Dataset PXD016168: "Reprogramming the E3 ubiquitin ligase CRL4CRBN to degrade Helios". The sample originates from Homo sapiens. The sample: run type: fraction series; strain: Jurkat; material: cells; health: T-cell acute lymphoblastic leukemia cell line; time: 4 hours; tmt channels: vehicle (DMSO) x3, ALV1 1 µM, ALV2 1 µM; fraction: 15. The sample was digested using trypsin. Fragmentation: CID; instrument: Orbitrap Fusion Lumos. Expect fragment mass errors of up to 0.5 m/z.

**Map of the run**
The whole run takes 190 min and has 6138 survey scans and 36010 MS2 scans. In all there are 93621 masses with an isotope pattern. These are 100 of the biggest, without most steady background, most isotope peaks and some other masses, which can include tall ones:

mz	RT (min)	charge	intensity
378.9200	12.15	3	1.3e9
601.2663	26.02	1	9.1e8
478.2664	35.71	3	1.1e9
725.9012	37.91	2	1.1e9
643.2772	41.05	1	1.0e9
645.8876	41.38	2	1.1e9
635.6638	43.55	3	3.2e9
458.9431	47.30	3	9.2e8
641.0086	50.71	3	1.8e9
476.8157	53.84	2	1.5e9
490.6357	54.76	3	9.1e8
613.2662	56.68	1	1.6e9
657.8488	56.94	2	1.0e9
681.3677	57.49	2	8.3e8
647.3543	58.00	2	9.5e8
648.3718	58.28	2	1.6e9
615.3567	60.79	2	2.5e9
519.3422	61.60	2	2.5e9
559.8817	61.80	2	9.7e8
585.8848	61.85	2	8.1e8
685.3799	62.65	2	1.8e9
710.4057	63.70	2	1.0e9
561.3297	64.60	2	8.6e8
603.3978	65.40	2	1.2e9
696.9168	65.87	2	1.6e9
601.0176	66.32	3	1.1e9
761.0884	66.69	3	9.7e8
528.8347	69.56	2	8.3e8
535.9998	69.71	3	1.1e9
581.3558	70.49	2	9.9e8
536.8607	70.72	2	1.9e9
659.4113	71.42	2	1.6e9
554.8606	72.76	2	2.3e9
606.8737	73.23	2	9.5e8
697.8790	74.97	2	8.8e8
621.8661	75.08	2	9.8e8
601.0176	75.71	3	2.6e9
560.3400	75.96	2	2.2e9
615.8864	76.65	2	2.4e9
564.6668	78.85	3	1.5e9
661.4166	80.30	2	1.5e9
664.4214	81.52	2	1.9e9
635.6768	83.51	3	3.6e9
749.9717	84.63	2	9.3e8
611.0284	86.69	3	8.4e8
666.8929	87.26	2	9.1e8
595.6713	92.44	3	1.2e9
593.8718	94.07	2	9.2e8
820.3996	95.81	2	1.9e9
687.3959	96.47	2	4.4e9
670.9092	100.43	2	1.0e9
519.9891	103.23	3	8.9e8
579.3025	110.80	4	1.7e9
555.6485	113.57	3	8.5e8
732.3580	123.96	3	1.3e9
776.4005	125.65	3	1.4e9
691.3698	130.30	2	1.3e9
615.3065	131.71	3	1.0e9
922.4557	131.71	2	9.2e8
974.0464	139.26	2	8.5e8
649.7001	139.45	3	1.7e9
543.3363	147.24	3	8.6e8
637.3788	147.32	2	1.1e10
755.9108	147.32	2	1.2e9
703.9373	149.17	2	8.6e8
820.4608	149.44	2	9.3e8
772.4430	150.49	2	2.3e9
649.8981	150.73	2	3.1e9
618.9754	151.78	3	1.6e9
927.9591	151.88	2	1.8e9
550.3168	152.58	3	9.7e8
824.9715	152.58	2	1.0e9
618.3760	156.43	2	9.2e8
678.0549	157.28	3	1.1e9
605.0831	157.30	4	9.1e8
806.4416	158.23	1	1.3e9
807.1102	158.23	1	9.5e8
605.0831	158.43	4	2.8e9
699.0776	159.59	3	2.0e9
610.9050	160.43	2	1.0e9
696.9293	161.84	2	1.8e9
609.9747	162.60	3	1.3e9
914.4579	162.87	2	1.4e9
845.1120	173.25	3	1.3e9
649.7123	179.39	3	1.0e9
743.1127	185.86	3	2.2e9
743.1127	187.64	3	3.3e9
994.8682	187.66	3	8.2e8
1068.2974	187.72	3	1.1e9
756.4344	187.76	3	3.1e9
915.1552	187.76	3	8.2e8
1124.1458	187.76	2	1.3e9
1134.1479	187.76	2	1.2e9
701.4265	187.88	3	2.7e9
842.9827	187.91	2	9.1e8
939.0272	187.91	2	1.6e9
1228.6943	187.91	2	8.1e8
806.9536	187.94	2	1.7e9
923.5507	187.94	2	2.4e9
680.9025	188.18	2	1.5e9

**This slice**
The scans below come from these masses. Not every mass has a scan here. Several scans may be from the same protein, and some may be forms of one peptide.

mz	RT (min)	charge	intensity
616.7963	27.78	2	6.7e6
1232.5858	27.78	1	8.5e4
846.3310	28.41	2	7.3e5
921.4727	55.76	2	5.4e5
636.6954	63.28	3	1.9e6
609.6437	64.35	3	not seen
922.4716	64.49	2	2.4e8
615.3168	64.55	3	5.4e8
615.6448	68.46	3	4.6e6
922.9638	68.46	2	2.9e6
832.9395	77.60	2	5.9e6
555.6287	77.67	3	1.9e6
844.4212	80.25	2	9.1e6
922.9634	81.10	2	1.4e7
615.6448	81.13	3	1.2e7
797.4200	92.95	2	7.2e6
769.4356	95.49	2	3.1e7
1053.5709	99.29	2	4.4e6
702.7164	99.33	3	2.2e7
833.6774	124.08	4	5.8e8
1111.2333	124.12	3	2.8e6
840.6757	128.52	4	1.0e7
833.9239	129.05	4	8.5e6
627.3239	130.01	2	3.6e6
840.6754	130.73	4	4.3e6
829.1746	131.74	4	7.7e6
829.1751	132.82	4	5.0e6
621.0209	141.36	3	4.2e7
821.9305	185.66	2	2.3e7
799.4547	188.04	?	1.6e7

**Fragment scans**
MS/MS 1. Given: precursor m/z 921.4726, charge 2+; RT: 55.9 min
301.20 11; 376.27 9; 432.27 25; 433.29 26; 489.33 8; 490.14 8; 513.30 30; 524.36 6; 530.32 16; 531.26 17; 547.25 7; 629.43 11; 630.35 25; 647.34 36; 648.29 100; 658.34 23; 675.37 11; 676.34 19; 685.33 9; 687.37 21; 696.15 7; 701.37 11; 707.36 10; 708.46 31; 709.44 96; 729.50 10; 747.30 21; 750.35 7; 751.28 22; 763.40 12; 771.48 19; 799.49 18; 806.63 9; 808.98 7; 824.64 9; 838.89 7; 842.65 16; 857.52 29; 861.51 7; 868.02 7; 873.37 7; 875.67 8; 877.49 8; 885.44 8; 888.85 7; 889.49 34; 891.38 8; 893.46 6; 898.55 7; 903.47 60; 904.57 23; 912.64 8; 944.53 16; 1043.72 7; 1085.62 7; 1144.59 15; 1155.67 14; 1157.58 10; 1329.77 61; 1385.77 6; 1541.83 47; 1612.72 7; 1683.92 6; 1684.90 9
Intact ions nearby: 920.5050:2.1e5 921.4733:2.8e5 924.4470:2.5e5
Peptide: [+229.1629]-APDGQTVAGEVMGPQR [high, 99%]
Peak assignments: 1329.77: y13+ | 1541.83: y15+ | 513.30: b3+ | 687.37: y6+ | 771.48: a6+ or y15++ | 799.49: b6+ | 944.53: y9+ | 1144.59: y11+ | 1155.67: b10+ | 301.20: b1+ | 912.64: precursor-H2O++ | 898.55: b7+ | 873.37: y8+ | 1043.72: y10+ | 1385.77: b12+

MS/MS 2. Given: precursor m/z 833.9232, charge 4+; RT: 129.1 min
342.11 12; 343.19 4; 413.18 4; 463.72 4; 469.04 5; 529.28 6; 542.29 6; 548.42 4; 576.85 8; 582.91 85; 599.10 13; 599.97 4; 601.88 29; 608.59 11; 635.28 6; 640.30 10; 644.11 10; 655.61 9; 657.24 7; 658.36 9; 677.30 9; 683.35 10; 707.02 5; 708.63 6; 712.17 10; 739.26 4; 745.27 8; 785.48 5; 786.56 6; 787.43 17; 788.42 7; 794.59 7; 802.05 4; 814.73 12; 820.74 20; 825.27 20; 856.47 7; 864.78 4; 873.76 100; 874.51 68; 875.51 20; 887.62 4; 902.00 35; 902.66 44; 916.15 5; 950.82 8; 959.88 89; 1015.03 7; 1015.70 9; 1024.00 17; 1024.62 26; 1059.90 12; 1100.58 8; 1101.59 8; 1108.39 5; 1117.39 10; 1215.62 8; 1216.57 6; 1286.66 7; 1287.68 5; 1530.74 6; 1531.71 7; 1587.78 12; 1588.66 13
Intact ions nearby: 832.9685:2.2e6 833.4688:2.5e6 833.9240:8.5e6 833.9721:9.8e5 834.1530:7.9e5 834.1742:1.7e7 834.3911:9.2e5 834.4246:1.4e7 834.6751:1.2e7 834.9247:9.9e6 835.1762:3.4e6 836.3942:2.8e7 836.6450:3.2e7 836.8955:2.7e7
Peptide: [+229.1629]-IGEEQ[+0.9840]SPEDAEDGPPELLFIHGGHTAK[+229.1629] [high, 98%]
Peak assignments: 873.76: y14++ | 959.88: y16++ | 582.91: y14+++ | 874.51: b6+ | 902.00: y15++ | 601.88: y15+++ | 825.27: y13++ | 875.51: b6+ M+1 | 820.74: y21+++ | 787.43: b5+ | 1024.00: y17++ | 1588.66: b13+ M+1 | 599.10: y9++ | 1587.78: b13+ | 1059.90: y18++ | 608.59: b9++ | 712.17: y11++ | 644.11: b10++ | 1117.39: y19++ | 683.35: y17+++ | 640.30: b4-H2O+ or y16+++ | 655.61: y10++ | 658.36: b4+ | 745.27: y19+++ | 1100.58: b8+ | 1215.62: b9+ | 950.82: y16-H2O++ | 856.47: b6-H2O+ | 788.42: b5+ M+1 | 794.59: b13++ | 1286.66: b10+ | 1531.71: b12+ M+1 | 1216.57: b9+ M+1 | 1530.74: b12+ | 529.28: b3+ | 707.02: y18+++ | 1287.68: b10+ M+1 | 785.48: b13-H2O++ | 469.04: y7++ | 548.42: y3+

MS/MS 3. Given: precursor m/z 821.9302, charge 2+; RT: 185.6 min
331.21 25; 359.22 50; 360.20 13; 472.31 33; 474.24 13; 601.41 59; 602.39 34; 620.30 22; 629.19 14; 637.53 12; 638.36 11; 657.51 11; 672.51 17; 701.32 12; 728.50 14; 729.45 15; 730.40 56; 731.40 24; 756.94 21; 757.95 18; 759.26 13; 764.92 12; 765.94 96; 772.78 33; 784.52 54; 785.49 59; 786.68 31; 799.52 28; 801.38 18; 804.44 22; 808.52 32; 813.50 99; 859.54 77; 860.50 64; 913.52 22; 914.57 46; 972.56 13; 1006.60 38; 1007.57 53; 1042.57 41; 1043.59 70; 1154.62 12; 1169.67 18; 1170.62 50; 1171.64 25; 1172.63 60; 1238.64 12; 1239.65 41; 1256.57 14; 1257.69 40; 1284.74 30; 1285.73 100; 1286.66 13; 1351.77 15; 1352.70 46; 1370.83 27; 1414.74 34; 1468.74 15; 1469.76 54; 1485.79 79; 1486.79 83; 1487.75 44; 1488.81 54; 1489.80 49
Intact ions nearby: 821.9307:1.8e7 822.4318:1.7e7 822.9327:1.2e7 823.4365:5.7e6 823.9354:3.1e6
Peptide: [+229.1629]-ELEEEFYSLVR [high, 99%]
Peak assignments: 859.54: b5+ | 601.41: b3+ | 730.40: b4+ | 784.52: y6+ | 359.22: b1+ | 1042.57: y8+ | 1006.60: b6+ | 472.31: b2+ | 1284.74: y10+ | 331.21: a1+ | 1171.64: y9+ | 731.40: b4+ M+1 | 620.30: y5-NH3+ | 913.52: y7+ | 1169.67: b7+ | 1351.77: b9-H2O+ | 1468.74: b10+ | 1256.57: b8+ | 474.24: y4+ | 360.20: b1+ M+1 | 637.53: y5+ | 1238.64: b8-H2O+ | 1154.62: y9-NH3+

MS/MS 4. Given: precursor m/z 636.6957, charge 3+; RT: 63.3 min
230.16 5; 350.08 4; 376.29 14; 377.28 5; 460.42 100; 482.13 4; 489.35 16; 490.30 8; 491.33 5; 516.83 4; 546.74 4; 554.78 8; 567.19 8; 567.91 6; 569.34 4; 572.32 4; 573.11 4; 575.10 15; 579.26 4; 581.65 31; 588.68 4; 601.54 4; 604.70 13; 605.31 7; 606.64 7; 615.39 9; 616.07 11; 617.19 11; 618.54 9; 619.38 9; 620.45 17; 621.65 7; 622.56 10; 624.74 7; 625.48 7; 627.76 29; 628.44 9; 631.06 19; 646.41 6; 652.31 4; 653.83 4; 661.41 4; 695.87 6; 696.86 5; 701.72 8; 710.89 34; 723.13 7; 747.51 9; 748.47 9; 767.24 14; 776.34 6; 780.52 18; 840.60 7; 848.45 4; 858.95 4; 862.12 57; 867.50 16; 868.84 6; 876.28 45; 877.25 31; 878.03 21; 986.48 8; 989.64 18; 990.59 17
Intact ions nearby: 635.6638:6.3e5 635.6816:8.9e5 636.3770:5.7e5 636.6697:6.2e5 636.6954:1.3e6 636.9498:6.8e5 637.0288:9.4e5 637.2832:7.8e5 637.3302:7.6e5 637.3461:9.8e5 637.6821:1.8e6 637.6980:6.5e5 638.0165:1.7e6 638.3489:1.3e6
Peptide: [+229.1629]-K[+229.1629]C[+57.0215]GDLEEELK[+229.1629] [high, 99%]
Peak assignments: 460.42: b4++ | 581.65: b6++ or y8++ | 631.06: precursor-H2O+++ | 989.64: y6+ | 489.35: y2+ | 767.24: b9++ | 376.29: y1+ | 747.51: y4+ or b2+ | 618.54: y3+ | 661.41: y9++ | 516.83: b5++

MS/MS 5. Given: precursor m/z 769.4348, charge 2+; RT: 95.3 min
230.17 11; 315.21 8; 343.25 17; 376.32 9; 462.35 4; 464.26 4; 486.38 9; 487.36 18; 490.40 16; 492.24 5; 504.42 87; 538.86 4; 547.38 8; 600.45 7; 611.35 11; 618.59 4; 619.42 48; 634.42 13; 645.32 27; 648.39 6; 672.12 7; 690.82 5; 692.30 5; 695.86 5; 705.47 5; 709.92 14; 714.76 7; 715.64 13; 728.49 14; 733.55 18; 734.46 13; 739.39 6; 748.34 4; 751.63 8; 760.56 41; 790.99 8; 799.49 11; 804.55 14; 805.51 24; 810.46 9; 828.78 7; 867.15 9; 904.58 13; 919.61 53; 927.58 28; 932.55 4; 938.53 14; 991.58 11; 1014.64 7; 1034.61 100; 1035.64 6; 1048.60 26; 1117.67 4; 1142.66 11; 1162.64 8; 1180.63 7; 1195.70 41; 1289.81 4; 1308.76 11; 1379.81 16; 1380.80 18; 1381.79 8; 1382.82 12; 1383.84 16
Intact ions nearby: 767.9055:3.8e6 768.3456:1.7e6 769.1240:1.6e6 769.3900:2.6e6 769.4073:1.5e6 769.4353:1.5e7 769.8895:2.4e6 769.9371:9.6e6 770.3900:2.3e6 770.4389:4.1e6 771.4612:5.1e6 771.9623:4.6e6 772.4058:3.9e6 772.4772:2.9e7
Peptide: [+229.1629]-LFGSVADDQK[+229.1629] [high, 99%]
Peak assignments: 1034.61: b8+ | 504.42: y2+ | 919.61: b7+ | 619.42: y3+ | 760.56: precursor-H2O++ | 1195.70: y9+ | 1048.60: y8+ | 805.51: y5+ | 487.36: y2-NH3+ or y7-H2O++ | 733.55: b5+ | 343.25: b1+ | 490.40: b2+ | 804.55: b6+ | 634.42: b4+ | 904.58: y6+ | 734.46: y4+ | 991.58: y7+ | 376.32: y1+ | 486.38: y2-H2O+ | 315.21: a1+ | 1162.64: b9+ | 547.38: b3+ | 1035.64: b8+ M+1 | 705.47: a5+ | 462.35: a2+

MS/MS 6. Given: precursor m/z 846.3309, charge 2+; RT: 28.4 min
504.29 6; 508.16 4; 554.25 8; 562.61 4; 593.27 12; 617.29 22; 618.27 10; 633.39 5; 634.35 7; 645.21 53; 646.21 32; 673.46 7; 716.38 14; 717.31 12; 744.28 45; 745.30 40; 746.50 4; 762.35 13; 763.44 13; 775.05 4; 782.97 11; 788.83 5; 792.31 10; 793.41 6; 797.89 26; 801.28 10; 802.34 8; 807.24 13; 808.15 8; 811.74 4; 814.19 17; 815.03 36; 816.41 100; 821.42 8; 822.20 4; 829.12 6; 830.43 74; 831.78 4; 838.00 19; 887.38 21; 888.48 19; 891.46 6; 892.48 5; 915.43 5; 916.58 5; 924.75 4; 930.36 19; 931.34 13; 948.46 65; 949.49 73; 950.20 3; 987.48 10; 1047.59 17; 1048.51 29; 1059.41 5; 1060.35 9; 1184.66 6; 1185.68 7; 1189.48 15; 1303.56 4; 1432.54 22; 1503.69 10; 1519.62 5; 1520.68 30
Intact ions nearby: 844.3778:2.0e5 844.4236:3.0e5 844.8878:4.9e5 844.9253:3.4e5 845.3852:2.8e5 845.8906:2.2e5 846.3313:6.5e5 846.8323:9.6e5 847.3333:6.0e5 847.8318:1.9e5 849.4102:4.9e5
Peptide: no reliable match

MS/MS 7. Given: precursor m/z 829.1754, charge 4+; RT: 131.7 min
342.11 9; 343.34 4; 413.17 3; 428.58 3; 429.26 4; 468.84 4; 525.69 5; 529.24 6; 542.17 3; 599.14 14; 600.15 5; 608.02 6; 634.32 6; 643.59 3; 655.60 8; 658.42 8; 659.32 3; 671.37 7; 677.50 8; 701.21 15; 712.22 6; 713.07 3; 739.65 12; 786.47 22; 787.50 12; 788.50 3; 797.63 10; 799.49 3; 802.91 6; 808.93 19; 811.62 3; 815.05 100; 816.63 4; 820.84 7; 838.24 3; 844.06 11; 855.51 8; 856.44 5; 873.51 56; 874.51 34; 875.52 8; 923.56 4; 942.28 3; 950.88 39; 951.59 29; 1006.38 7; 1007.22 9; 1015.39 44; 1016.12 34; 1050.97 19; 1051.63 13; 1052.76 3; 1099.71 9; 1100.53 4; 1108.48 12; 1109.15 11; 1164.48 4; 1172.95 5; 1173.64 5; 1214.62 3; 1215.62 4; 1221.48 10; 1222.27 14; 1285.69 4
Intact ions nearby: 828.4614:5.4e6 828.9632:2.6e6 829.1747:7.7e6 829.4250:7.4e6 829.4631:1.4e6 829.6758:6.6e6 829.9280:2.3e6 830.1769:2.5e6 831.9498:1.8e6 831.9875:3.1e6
Against scan 2, this peptide measures about 18.99 Da lighter. Recurring here: scan 2's b3+, b4+, y7++, y9++ and y10++. Shifted by that mass, divided by the ion's charge: scan 2's y16++ to 950.88.
Peptide: [+229.1629]-IGEEQSPEDAED[-18.0106]GPPELLFIHGGHTAK[+229.1629] [medium, 65%]; [+229.1629]-IGEEQSPEDAEDGPPE[-18.0106]LLFIHGGHTAK[+229.1629] [very low, 10%]
Peak assignments (best match): 873.51: b6+ or y14++ | 1015.39: y17++ | 950.88: y16++ | 786.47: b5+ | 1050.97: y18++ or b18-H2O++ | 599.14: y9++ | 1108.48: y19++ | 787.50: b5+ M+1 | 1221.48: y21++ | 658.42: b4+ | 855.51: b6-H2O+ | 655.60: y10++ | 529.24: b3+ | 468.84: y7++ | 1285.69: b10+ | 659.32: b4+ M+1 | 799.49: y6+ | 1214.62: b9+

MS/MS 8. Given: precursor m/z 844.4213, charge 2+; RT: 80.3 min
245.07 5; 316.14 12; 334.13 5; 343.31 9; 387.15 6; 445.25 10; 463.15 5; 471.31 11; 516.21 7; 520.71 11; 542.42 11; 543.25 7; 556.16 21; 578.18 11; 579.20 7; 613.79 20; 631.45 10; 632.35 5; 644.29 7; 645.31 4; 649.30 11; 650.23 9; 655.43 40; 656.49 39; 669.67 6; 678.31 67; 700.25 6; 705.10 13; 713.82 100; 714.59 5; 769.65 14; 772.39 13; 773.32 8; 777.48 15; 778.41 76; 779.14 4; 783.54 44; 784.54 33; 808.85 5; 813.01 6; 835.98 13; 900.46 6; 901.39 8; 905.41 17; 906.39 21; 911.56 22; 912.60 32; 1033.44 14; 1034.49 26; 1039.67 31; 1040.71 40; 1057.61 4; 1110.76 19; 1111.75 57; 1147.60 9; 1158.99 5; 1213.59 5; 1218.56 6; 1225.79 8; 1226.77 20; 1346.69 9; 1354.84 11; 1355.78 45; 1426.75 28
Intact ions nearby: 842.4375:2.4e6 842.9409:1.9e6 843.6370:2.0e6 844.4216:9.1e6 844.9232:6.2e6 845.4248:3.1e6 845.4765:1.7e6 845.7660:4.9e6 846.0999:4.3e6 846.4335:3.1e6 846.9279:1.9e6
Peptide: [+229.1629]-IQALQQQADEAED [high, 99%]
Peak assignments: 783.54: b5+ | 655.43: b4+ | 1039.67: b7+ | 911.56: b6+ | 1110.76: b8+ | 905.41: y8+ | 777.48: y7+ | 1033.44: y9+ | 316.14: y3-H2O+ | 471.31: b2+ | 649.30: y6+ | 1354.84: b10+ | 542.42: b3+ | 578.18: y5+ | 445.25: y4-H2O+ | 343.31: b1+ | 1225.79: b9+ | 334.13: y3+ | 463.15: y4+ | 245.07: y2-H2O+

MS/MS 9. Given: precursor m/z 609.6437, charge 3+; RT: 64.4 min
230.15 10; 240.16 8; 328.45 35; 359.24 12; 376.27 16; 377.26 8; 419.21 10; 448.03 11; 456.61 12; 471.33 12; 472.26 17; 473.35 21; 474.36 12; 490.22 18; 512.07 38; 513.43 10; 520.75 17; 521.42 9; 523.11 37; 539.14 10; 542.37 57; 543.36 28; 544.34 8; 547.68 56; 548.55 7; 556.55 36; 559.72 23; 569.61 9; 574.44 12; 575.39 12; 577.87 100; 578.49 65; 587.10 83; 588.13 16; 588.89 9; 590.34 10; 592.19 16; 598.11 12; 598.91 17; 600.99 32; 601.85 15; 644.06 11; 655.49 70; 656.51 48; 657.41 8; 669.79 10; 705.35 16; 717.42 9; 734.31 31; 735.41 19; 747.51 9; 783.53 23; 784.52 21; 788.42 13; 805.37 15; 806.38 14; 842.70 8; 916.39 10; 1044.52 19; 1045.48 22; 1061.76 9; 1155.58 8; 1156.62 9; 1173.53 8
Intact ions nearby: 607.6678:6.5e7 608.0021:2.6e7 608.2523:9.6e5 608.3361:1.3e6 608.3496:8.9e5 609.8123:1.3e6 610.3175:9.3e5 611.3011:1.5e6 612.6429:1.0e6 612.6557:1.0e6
Peptide: [+229.1629]-IQALQQQ[-17.0265]ADEAEDR [low, 40%]; [+229.1629]-IQALQQ[-17.0265]QADEAEDR [very low, 35%]
Peak assignments (best match): 577.87: y10-H2O++ | 587.10: y10++ | 655.49: b4+ | 542.37: b3+ | 547.68: b8++ | 512.07: b7++ | 523.11: y9++ | 328.45: b4++ | 734.31: y6+ | 783.53: b5+ | 1044.52: y9+ | 735.41: y6+ M+1 | 490.22: y4+ | 472.26: y4-H2O+ | 705.35: b11++ | 805.37: y7+ | 471.33: b2+ | 669.79: y12-H2O++ or b10++ | 916.39: y8+ | 419.21: y3+

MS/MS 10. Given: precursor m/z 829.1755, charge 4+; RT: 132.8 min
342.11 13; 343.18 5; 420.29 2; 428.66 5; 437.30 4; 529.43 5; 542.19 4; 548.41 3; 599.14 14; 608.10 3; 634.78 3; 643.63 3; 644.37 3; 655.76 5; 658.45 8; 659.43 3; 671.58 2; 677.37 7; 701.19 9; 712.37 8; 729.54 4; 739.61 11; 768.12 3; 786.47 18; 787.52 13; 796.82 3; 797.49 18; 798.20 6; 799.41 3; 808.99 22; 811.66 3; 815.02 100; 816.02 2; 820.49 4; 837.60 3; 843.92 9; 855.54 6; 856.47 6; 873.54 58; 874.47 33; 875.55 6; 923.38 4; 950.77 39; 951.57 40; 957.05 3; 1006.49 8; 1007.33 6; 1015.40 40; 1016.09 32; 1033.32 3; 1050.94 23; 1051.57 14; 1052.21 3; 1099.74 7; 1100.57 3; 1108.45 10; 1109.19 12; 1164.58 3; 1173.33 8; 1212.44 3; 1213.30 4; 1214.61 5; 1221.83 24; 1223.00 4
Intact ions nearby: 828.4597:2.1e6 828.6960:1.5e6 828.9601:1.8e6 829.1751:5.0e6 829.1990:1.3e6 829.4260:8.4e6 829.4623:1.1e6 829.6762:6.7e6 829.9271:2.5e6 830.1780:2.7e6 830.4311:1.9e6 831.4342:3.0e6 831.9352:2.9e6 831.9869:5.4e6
Peptide: [+229.1629]-IGEEQSPEDAED[-18.0106]GPPELLFIHGGHTAK[+229.1629] [low, 40%]; [+229.1629]-IGEEQSPEDAEDGPPE[-18.0106]LLFIHGGHTAK[+229.1629] [very low, 35%]
Peak assignments (best match): 873.54: b6+ or y14++ | 1015.40: y17++ | 950.77: y16++ | 1050.94: y18++ or b18-H2O++ | 786.47: b5+ | 599.14: y9++ | 1108.45: y19++ | 843.92: y22+++ | 701.19: y18+++ | 658.45: b4+ | 856.47: b6-NH3+ | 855.54: b6-H2O+ | 529.43: b3+ | 1214.61: b9+ | 659.43: b4+ M+1 | 548.41: y3+

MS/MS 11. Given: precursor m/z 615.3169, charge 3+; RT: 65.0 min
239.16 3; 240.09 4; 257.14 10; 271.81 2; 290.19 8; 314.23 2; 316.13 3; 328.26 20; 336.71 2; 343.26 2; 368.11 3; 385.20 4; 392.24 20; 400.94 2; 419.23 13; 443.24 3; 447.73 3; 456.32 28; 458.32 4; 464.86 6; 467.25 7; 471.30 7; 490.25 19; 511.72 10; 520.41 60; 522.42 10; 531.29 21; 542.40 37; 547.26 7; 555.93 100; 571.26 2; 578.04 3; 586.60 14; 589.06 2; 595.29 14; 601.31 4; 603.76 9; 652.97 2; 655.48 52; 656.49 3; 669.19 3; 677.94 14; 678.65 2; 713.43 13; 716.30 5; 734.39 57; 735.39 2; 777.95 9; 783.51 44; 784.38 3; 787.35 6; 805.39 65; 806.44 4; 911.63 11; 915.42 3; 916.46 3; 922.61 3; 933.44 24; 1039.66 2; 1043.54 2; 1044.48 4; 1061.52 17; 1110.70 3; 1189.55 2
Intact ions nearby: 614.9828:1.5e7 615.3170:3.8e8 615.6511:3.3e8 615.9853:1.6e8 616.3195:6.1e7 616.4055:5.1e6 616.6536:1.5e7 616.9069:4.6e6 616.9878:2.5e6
Compared with scan 8, this peptide measures about 156.10 Da heavier. The peaks in common include scan 8's b1+, b2+, b3+, b4+, b5+, b6+, b7+ and b8+. Shifted by that mass: that scan's y3+ to 490.25 (y4+ here), y5+ to 734.39 (y6+ here), y6+ to 805.39 (y7+ here), y7+ to 933.44 (y8+ here), y8+ to 1061.52 (y9+ here).
Peptide: [+229.1629]-IQALQQQADEAEDR [high, 99%]
Peak assignments: 555.93: b8++ | 805.39: y7+ | 520.41: b7++ | 734.39: y6+ | 655.48: b4+ | 783.51: b5+ | 542.40: b3+ | 456.32: b6++ | 933.44: y8+ | 531.29: y9++ | 328.26: b4++ | 490.25: y4+ | 1061.52: y9+ | 677.94: b10++ | 595.29: y10++ | 713.43: b11++ | 419.23: y3+ | 911.63: b6+ | 522.42: y9-H2O++ | 777.95: b12++ | 290.19: y2+ | 467.25: y8++ | 471.30: b2+ | 787.35: y7-H2O+ | 716.30: y6-H2O+ | 1044.48: y9-NH3+ | 806.44: y7+ M+1 | 601.31: y5-H2O+ | 784.38: b5+ M+1 | 656.49: b4+ M+1 | 1110.70: b8+ | 915.42: y8-H2O+ | 1039.66: b7+ | 343.26: b1+ | 1189.55: y10+ | 735.39: y6+ M+1

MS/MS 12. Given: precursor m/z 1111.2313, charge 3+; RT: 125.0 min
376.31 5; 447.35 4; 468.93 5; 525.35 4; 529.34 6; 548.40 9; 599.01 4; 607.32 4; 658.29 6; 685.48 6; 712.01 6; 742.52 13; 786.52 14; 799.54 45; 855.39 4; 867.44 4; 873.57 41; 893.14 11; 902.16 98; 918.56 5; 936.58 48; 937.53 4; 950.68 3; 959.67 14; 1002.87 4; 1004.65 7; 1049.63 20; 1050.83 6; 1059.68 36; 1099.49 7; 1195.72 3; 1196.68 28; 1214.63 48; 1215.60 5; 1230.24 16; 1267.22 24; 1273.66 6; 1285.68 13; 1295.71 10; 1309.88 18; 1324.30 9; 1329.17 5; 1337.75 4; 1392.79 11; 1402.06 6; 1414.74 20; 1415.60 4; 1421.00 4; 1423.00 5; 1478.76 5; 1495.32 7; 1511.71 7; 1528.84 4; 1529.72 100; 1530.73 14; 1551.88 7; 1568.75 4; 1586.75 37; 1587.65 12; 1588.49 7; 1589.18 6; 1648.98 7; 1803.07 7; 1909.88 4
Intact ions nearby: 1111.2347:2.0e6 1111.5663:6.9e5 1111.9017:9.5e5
Against scan 2, this peptide measures about 0.99 Da lighter. The peaks in common include scan 2's b4+, y3+, y7++, y9++, y11++, y15++, y16++ and y18++.
Peptide: [+229.1629]-IGEEQSPEDAEDGPPELLFIHGGHTAK[+229.1629] [high, 99%]
Peak assignments: 1529.72: b12+ | 902.16: y15++ | 1214.63: b9+ | 936.58: y7+ | 799.54: y6+ | 873.57: y14++ or b6+ | 1586.75: b13+ | 1059.68: y18++ | 1196.68: y9+ | 1267.22: b21++ | 1049.63: y8+ | 1414.74: b11+ | 1309.88: y10+ | 1230.24: y21++ | 959.67: y16++ | 786.52: b5+ | 1530.73: b12+ M+1 | 742.52: y5+ | 1285.68: b10+ | 1587.65: b13+ M+1 | 893.14: y15-H2O++ | 1392.79: b24++ | 1295.71: b22++ | 548.40: y3+ | 1324.30: b23++ | 1495.32: y26++ | 1648.98: y13+ | 1511.71: b12-H2O+ | 1099.49: b8+ | 1551.88: y12+ | 1803.07: y15+ | 685.48: y4+ | 529.34: b3+ | 658.29: b4+ | 1273.66: y22++ | 1050.83: y8+ M+1 | 712.01: y11++ | 918.56: y7-H2O+ | 468.93: y7++ | 1478.76: b26++ | 1215.60: b9+ M+1 | 376.31: y1+ | 1423.00: y11+ | 599.01: y9++ | 447.35: y2+ | 525.35: y8++ | 1337.75: y23++ | 937.53: y7+ M+1 | 1568.75: b13-H2O+ | 1909.88: b16+ | 1415.60: b11+ M+1 | 950.68: y16-H2O++

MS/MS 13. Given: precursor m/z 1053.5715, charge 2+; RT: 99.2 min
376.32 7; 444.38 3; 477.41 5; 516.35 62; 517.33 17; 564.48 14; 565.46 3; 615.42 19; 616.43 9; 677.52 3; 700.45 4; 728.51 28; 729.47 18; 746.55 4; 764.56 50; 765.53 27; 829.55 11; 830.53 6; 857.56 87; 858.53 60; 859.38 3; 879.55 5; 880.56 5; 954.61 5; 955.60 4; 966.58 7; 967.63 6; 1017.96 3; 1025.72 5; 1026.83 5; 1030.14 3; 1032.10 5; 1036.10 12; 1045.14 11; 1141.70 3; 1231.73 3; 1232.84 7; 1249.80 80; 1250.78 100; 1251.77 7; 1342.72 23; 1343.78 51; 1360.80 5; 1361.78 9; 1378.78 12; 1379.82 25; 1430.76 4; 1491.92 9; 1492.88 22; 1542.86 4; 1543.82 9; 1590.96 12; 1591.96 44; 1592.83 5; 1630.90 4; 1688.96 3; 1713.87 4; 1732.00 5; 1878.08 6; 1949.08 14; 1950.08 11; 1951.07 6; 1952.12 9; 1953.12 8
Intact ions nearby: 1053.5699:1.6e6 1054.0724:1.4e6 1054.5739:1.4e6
Peptide: [+229.1629]-GGGDVLEPVSSDSLSTK[+229.1629] [high, 99%]
Peak assignments: 857.56: b7+ | 1249.80: y10+ | 516.35: b4+ | 858.53: b7+ M+1 | 764.56: y5+ | 728.51: b6+ | 765.53: y5+ M+1 | 1342.72: b12+ | 615.42: b5+ | 517.33: b4+ M+1 | 564.48: y3+ | 1590.96: y13+ | 1378.78: y11+ | 829.55: a7+ | 1361.78: y11-NH3+ | 1491.92: y12+ | 616.43: b5+ M+1 | 1232.84: y10-NH3+ | 376.32: y1+ | 966.58: y7+ | 477.41: y2+ | 879.55: y6+ | 1360.80: y11-H2O+ | 1025.72: a9+ | 954.61: b8+ | 700.45: a6+ | 1542.86: b14+ | 1713.87: b16-NH3+ | 1688.96: y14-NH3+ | 565.46: y3+ M+1 | 1231.73: y10-H2O+ | 677.52: y4+

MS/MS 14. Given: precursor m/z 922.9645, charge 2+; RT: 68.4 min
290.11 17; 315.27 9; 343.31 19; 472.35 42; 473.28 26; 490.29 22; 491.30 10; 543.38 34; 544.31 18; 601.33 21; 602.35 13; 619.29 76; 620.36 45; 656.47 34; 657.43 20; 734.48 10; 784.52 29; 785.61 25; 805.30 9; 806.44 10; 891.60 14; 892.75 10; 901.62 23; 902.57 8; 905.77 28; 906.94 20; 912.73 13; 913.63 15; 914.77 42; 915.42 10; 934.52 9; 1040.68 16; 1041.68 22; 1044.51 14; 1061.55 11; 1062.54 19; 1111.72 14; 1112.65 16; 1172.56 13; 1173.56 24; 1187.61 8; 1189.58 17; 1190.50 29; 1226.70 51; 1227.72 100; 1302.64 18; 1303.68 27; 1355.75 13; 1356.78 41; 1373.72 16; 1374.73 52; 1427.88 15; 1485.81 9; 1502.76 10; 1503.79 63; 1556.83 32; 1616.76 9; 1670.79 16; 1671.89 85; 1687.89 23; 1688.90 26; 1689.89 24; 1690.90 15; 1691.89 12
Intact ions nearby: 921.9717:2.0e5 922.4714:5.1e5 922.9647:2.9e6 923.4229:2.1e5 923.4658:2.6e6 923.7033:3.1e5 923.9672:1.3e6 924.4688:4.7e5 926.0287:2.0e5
Against scan 11, the neutral mass is about 0.99 Da heavier. Recurring here: that scan's b1+, y2+, y4+, y6+, y7+, y9+ and y10+.
Peptide: [+229.1629]-IQ[+0.9840]ALQQQADEAEDR [high, 99%]
Peak assignments: 619.29: y5+ | 1226.70: b9+ | 472.35: b2+ | 656.47: b4+ | 543.38: b3+ | 784.52: b5+ | 490.29: y4+ | 601.33: y5-H2O+ | 343.31: b1+ | 1302.64: y11+ | 290.11: y2+ | 1189.58: y10+ | 1040.68: b7+ | 1373.72: y12+ | 1670.79: b13+ | 1111.72: b8+ | 1044.51: y9-NH3+ | 1355.75: b10+ | 1172.56: y10-NH3+ | 1061.55: y9+ | 915.42: y8-H2O+ | 734.48: y6+ | 1502.76: y13+ | 805.30: y7+ | 315.27: a1+

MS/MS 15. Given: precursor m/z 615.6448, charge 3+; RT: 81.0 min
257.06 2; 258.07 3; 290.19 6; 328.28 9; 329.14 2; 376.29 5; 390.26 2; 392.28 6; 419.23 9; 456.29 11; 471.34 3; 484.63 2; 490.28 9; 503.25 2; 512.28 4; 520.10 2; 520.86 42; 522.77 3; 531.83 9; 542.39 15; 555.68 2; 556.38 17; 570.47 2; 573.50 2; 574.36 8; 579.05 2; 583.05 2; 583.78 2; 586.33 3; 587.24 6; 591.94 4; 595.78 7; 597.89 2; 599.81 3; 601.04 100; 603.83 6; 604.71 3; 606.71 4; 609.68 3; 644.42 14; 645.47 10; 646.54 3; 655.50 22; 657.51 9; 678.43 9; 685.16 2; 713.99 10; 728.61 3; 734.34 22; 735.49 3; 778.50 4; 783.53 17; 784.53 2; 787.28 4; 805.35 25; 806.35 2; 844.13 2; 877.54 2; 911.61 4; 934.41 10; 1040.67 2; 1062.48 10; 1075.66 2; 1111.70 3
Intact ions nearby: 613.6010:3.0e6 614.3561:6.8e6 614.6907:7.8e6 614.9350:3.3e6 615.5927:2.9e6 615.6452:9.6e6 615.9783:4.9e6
The same neutral mass as scan 14, in a different charge state, but 13 min later. A modification may sit on another residue here, which would move the fragments between the two sites. Recurring here: scan 14's b7+, b8+, y2+, y4+, y6+ and y7+.
Peptide: [+229.1629]-IQALQQQ[+0.9840]ADEAEDR [high, 99%]
Peak assignments: 520.86: b7++ | 805.35: y7+ | 655.50: b4+ | 734.34: y6+ | 556.38: b8++ | 783.53: b5+ | 542.39: b3+ | 456.29: b6++ | 934.41: y8+ | 713.99: b11++ | 1062.48: y9+ | 678.43: b10++ | 531.83: y9++ | 419.23: y3+ | 328.28: b4++ | 490.28: y4+ | 595.78: y10++ | 290.19: y2+ | 778.50: b12++ | 911.61: b6+ | 471.34: b2+ | 735.49: y6+ M+1 | 1111.70: b8+ | 806.35: y7+ M+1 | 1040.67: b7+ | 784.53: b5+ M+1

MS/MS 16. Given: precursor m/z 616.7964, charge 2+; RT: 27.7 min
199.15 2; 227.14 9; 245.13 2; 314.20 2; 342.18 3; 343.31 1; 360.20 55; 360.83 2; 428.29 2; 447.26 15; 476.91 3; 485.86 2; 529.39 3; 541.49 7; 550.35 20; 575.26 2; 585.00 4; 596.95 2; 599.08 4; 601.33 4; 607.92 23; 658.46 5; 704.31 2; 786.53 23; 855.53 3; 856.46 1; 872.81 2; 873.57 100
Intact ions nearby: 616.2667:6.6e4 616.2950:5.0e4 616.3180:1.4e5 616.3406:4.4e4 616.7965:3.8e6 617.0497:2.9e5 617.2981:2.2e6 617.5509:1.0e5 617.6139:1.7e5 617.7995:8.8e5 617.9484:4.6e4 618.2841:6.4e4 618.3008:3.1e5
Compared with scan 12, the neutral mass is about 2099.09 Da lighter. The peaks in common include scan 12's b3+, b4+ and b5+.
Peptide: [+229.1629]-IGEEQSPED [high, 99%]
Peak assignments: 873.57: b6+ | 360.20: y3+ | 786.53: b5+ | 607.92: precursor-H2O++ | 447.26: y4+ | 658.46: b4+ | 855.53: b6-H2O+ | 342.18: y3-H2O+ | 529.39: b3+ | 245.13: y2-H2O+ | 575.26: y5+

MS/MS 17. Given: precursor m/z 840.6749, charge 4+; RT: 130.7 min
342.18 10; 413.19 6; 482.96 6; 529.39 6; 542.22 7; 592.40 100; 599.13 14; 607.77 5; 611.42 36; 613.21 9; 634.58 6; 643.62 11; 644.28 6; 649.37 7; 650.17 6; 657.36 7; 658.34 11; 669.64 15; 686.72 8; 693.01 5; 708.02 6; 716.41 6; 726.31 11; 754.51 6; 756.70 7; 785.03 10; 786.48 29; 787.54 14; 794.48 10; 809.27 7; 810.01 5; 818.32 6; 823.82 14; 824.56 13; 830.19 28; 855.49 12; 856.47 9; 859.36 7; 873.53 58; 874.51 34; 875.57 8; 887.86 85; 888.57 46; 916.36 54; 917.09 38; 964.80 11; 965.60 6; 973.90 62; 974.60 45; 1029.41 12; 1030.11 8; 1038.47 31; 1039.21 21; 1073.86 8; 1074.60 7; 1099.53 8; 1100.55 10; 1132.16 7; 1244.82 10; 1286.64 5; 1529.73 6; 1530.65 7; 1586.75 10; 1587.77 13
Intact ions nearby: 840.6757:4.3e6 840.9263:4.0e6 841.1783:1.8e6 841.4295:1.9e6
Relative to scan 12, this peptide measures about 28.00 Da heavier. Recurring here: scan 12's b3+, b4+, b5+, b8+, b12+ and b13+. Shifted by that mass, divided by the ion's charge: that scan's y7++ to 482.96, y9++ to 613.21, y11++ to 726.31, y15++ to 916.36, y16++ to 973.90.
Peptide: [+229.1629]-IGEEQSPEDAEDGPPELLFIHGGHT[+27.9949]AK[+229.1629] [medium, 80%]
Peak assignments: 592.40: y14+++ | 887.86: y14++ | 973.90: y16++ | 873.53: b6+ | 916.36: y15++ | 611.42: y15+++ | 874.51: b6+ M+1 | 1038.47: y17++ | 786.48: b5+ | 830.19: y13-H2O++ or y21+++ | 669.64: y10++ | 787.54: b5+ M+1 | 855.49: b6-H2O+ | 964.80: y7+ or y16-H2O++ | 658.34: b4+ | 643.62: b10++ or y16-H2O+++ | 726.31: y11++ | 785.03: b13-H2O++ | 1586.75: b13+ | 613.21: y9++ | 1073.86: y18++ | 1099.53: b8+ | 754.51: y19+++ | 529.39: b3+ | 1529.73: b12+ | 716.41: y18+++ | 482.96: y7++ | 1286.64: b22-H2O++

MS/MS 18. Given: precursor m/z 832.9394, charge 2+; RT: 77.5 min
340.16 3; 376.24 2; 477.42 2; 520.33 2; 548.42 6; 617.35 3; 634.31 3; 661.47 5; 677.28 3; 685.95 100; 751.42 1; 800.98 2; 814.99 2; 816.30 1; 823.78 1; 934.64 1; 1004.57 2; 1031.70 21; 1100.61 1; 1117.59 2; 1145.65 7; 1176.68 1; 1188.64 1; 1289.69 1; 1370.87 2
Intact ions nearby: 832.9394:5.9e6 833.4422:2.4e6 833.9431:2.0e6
Peptide: YMPQNPC[+57.0215]IIATK[+229.1629] [high, 99%]
Peak assignments: 685.95: y10++ | 1031.70: y7+ | 1145.65: y8+ | 548.42: y3+ | 661.47: y4+ | 634.31: b5+ | 617.35: b5-NH3+ | 1370.87: y10+ | 520.33: b4+ | 376.24: y1+ | 477.42: y2+ | 1117.59: b9+ | 1004.57: b8+ | 1289.69: b11+ | 1100.61: b9-NH3+ | 934.64: y6+ | 1188.64: b10+

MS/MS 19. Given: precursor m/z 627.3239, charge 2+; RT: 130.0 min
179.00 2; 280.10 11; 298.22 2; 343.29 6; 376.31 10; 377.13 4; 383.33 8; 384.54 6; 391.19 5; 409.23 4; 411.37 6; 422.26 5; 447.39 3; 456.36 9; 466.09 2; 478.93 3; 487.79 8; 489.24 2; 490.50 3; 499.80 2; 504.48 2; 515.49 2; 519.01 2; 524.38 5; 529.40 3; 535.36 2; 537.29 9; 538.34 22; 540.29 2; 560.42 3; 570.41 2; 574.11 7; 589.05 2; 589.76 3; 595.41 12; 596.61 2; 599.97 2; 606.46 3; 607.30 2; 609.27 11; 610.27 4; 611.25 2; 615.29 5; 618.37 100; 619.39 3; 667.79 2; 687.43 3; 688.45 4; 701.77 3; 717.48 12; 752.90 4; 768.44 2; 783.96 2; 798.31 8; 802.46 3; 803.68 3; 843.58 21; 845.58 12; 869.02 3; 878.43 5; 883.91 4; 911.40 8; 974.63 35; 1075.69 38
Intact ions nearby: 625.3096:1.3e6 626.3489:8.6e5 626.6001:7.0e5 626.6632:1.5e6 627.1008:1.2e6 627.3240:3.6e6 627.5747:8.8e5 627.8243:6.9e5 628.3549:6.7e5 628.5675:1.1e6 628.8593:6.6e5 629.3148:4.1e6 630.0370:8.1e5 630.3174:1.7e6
Peptide: [+229.1629]-LLGGFQETC[+57.0215] [high, 99%]
Peak assignments: 618.37: precursor-H2O++ | 1075.69: b8+ | 974.63: b7+ | 845.58: b6+ | 717.48: b5+ | 280.10: y2+ | 456.36: b2+ | 537.29: y4+ | 911.40: y8+ | 798.31: y7+ | 343.29: b1+ | 391.19: y3-H2O+ | 409.23: y3+ | 570.41: b4+ | 179.00: y1+

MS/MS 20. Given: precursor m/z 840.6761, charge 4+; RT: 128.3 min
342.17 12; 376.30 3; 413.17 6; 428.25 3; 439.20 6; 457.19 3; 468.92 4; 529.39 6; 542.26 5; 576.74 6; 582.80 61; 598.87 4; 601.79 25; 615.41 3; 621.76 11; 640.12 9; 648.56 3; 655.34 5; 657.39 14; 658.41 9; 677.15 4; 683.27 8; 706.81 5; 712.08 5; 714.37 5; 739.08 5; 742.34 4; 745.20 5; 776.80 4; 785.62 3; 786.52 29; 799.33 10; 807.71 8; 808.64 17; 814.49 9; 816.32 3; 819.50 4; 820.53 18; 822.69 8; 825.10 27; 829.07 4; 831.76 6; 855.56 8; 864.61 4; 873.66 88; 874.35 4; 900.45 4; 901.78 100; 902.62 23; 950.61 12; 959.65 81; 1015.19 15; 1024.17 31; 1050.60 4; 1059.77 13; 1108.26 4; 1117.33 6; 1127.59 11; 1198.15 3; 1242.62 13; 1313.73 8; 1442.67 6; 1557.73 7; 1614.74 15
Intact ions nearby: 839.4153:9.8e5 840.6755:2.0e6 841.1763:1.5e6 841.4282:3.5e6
Against scan 12, the neutral mass is about 28.00 Da heavier. Shared peaks include that scan's b5+, y1+, y5+, y7++, y9++, y11++, y16++ and y18++. Moved by the same mass: that scan's b8+ to 1127.59, b9+ to 1242.62, b10+ to 1313.73, b11+ to 1442.67, b12+ to 1557.73.
Peptide: [+229.1629]-IGEEQS[+27.9949]PEDAEDGPPELLFIHGGHTAK[+229.1629] [medium, 75%]
Peak assignments: 901.78: y23+++ or y15++ | 873.66: y14++ | 959.65: y16++ | 582.80: y14+++ | 1024.17: y17++ | 786.52: b5+ | 825.10: y13++ | 601.79: y15+++ | 820.53: y21+++ | 1015.19: y17-H2O++ | 1614.74: b13+ | 657.39: b10++ | 1242.62: b9+ | 1059.77: y18++ | 950.61: y16-H2O++ | 621.76: b9++ | 1127.59: b8+ | 640.12: y16+++ | 1313.73: b10+ | 1557.73: b12+ | 1117.33: y19++ | 1442.67: b11+ | 529.39: b3+ | 712.08: y11++ | 655.34: y10++ | 598.87: y9++ | 864.61: y14-H2O++ | 1050.60: y18-H2O++ | 1108.26: y19-H2O++ | 468.92: y7++ | 742.34: y5+ | 376.30: y1+

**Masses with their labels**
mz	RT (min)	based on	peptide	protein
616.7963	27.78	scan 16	[+229.1629]-IGEEQSPED	RBBP4
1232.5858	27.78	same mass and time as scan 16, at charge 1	[+229.1629]-IGEEQSPED	RBBP4
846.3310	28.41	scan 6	unlabelled	-
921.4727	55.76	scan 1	[+229.1629]-APDGQTVAGEVMGPQR	WDR44
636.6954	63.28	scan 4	[+229.1629]-K[+229.1629]C[+57.0215]GDLEEELK[+229.1629]	TPM4 (or a close relative)
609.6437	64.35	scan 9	[+229.1629]-IQALQQQ[-17.0265]ADEAEDR (only a guess)	TPM4, if the peptide is right
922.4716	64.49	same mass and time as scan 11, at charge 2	[+229.1629]-IQALQQQADEAEDR	TPM4
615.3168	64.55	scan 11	[+229.1629]-IQALQQQADEAEDR	TPM4
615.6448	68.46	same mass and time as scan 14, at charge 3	[+229.1629]-IQ[+0.9840]ALQQQADEAEDR	TPM4
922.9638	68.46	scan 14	[+229.1629]-IQ[+0.9840]ALQQQADEAEDR	TPM4
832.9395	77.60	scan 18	YMPQNPC[+57.0215]IIATK[+229.1629]	RBBP4
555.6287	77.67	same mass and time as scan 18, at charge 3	YMPQNPC[+57.0215]IIATK[+229.1629]	RBBP4
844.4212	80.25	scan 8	[+229.1629]-IQALQQQADEAED	TPM4
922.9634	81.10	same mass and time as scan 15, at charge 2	[+229.1629]-IQALQQQ[+0.9840]ADEAEDR	TPM4
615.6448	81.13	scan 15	[+229.1629]-IQALQQQ[+0.9840]ADEAEDR	TPM4
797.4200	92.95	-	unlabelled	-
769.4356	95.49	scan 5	[+229.1629]-LFGSVADDQK[+229.1629]	RBBP4 (or a close relative)
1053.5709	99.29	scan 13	[+229.1629]-GGGDVLEPVSSDSLSTK[+229.1629]	WDR44
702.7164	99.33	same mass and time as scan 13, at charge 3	[+229.1629]-GGGDVLEPVSSDSLSTK[+229.1629]	WDR44
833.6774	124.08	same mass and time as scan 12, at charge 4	[+229.1629]-IGEEQSPEDAEDGPPELLFIHGGHTAK[+229.1629]	RBBP4
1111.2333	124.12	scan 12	[+229.1629]-IGEEQSPEDAEDGPPELLFIHGGHTAK[+229.1629]	RBBP4
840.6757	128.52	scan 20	[+229.1629]-IGEEQS[+27.9949]PEDAEDGPPELLFIHGGHTAK[+229.1629] (uncertain)	RBBP4, if the peptide is right
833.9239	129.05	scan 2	[+229.1629]-IGEEQ[+0.9840]SPEDAEDGPPELLFIHGGHTAK[+229.1629]	RBBP4
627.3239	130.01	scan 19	[+229.1629]-LLGGFQETC[+57.0215]	GNL3
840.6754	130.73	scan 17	[+229.1629]-IGEEQSPEDAEDGPPELLFIHGGHT[+27.9949]AK[+229.1629] (uncertain)	RBBP4, if the peptide is right
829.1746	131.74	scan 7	[+229.1629]-IGEEQSPEDAED[-18.0106]GPPELLFIHGGHTAK[+229.1629] (uncertain)	RBBP4, if the peptide is right
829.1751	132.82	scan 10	[+229.1629]-IGEEQSPEDAED[-18.0106]GPPELLFIHGGHTAK[+229.1629] (only a guess)	RBBP4, if the peptide is right
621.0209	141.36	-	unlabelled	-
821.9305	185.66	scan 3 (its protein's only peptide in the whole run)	[+229.1629]-ELEEEFYSLVR	JADE3 (rests on one peptide)
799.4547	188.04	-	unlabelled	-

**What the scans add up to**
- Scans 1 and 13: 2 peptides of WD repeat-containing protein 44 (WDR44, Q5JSH3). These scans cover residues 185-201 and 324-339 of its 913 residues.
- Scans 2, 5, 12, 16 and 18: 4 peptides of Histone-binding protein RBBP4 (RBBP4, Q09028). These scans cover residues 132-143, 242-251 and 350-376 of its 425 residues. 1 of the peptides could also come from a close relative. Scans 7, 10, 17 and 20 may belong here too.
- Scans 4, 8, 11, 14 and 15: 3 peptides of Tropomyosin alpha-4 chain (TPM4, P67936). These scans cover residues 14-27 and 153-162 of its 248 residues. 1 of the peptides could also come from a close relative. Scan 9 may belong here too.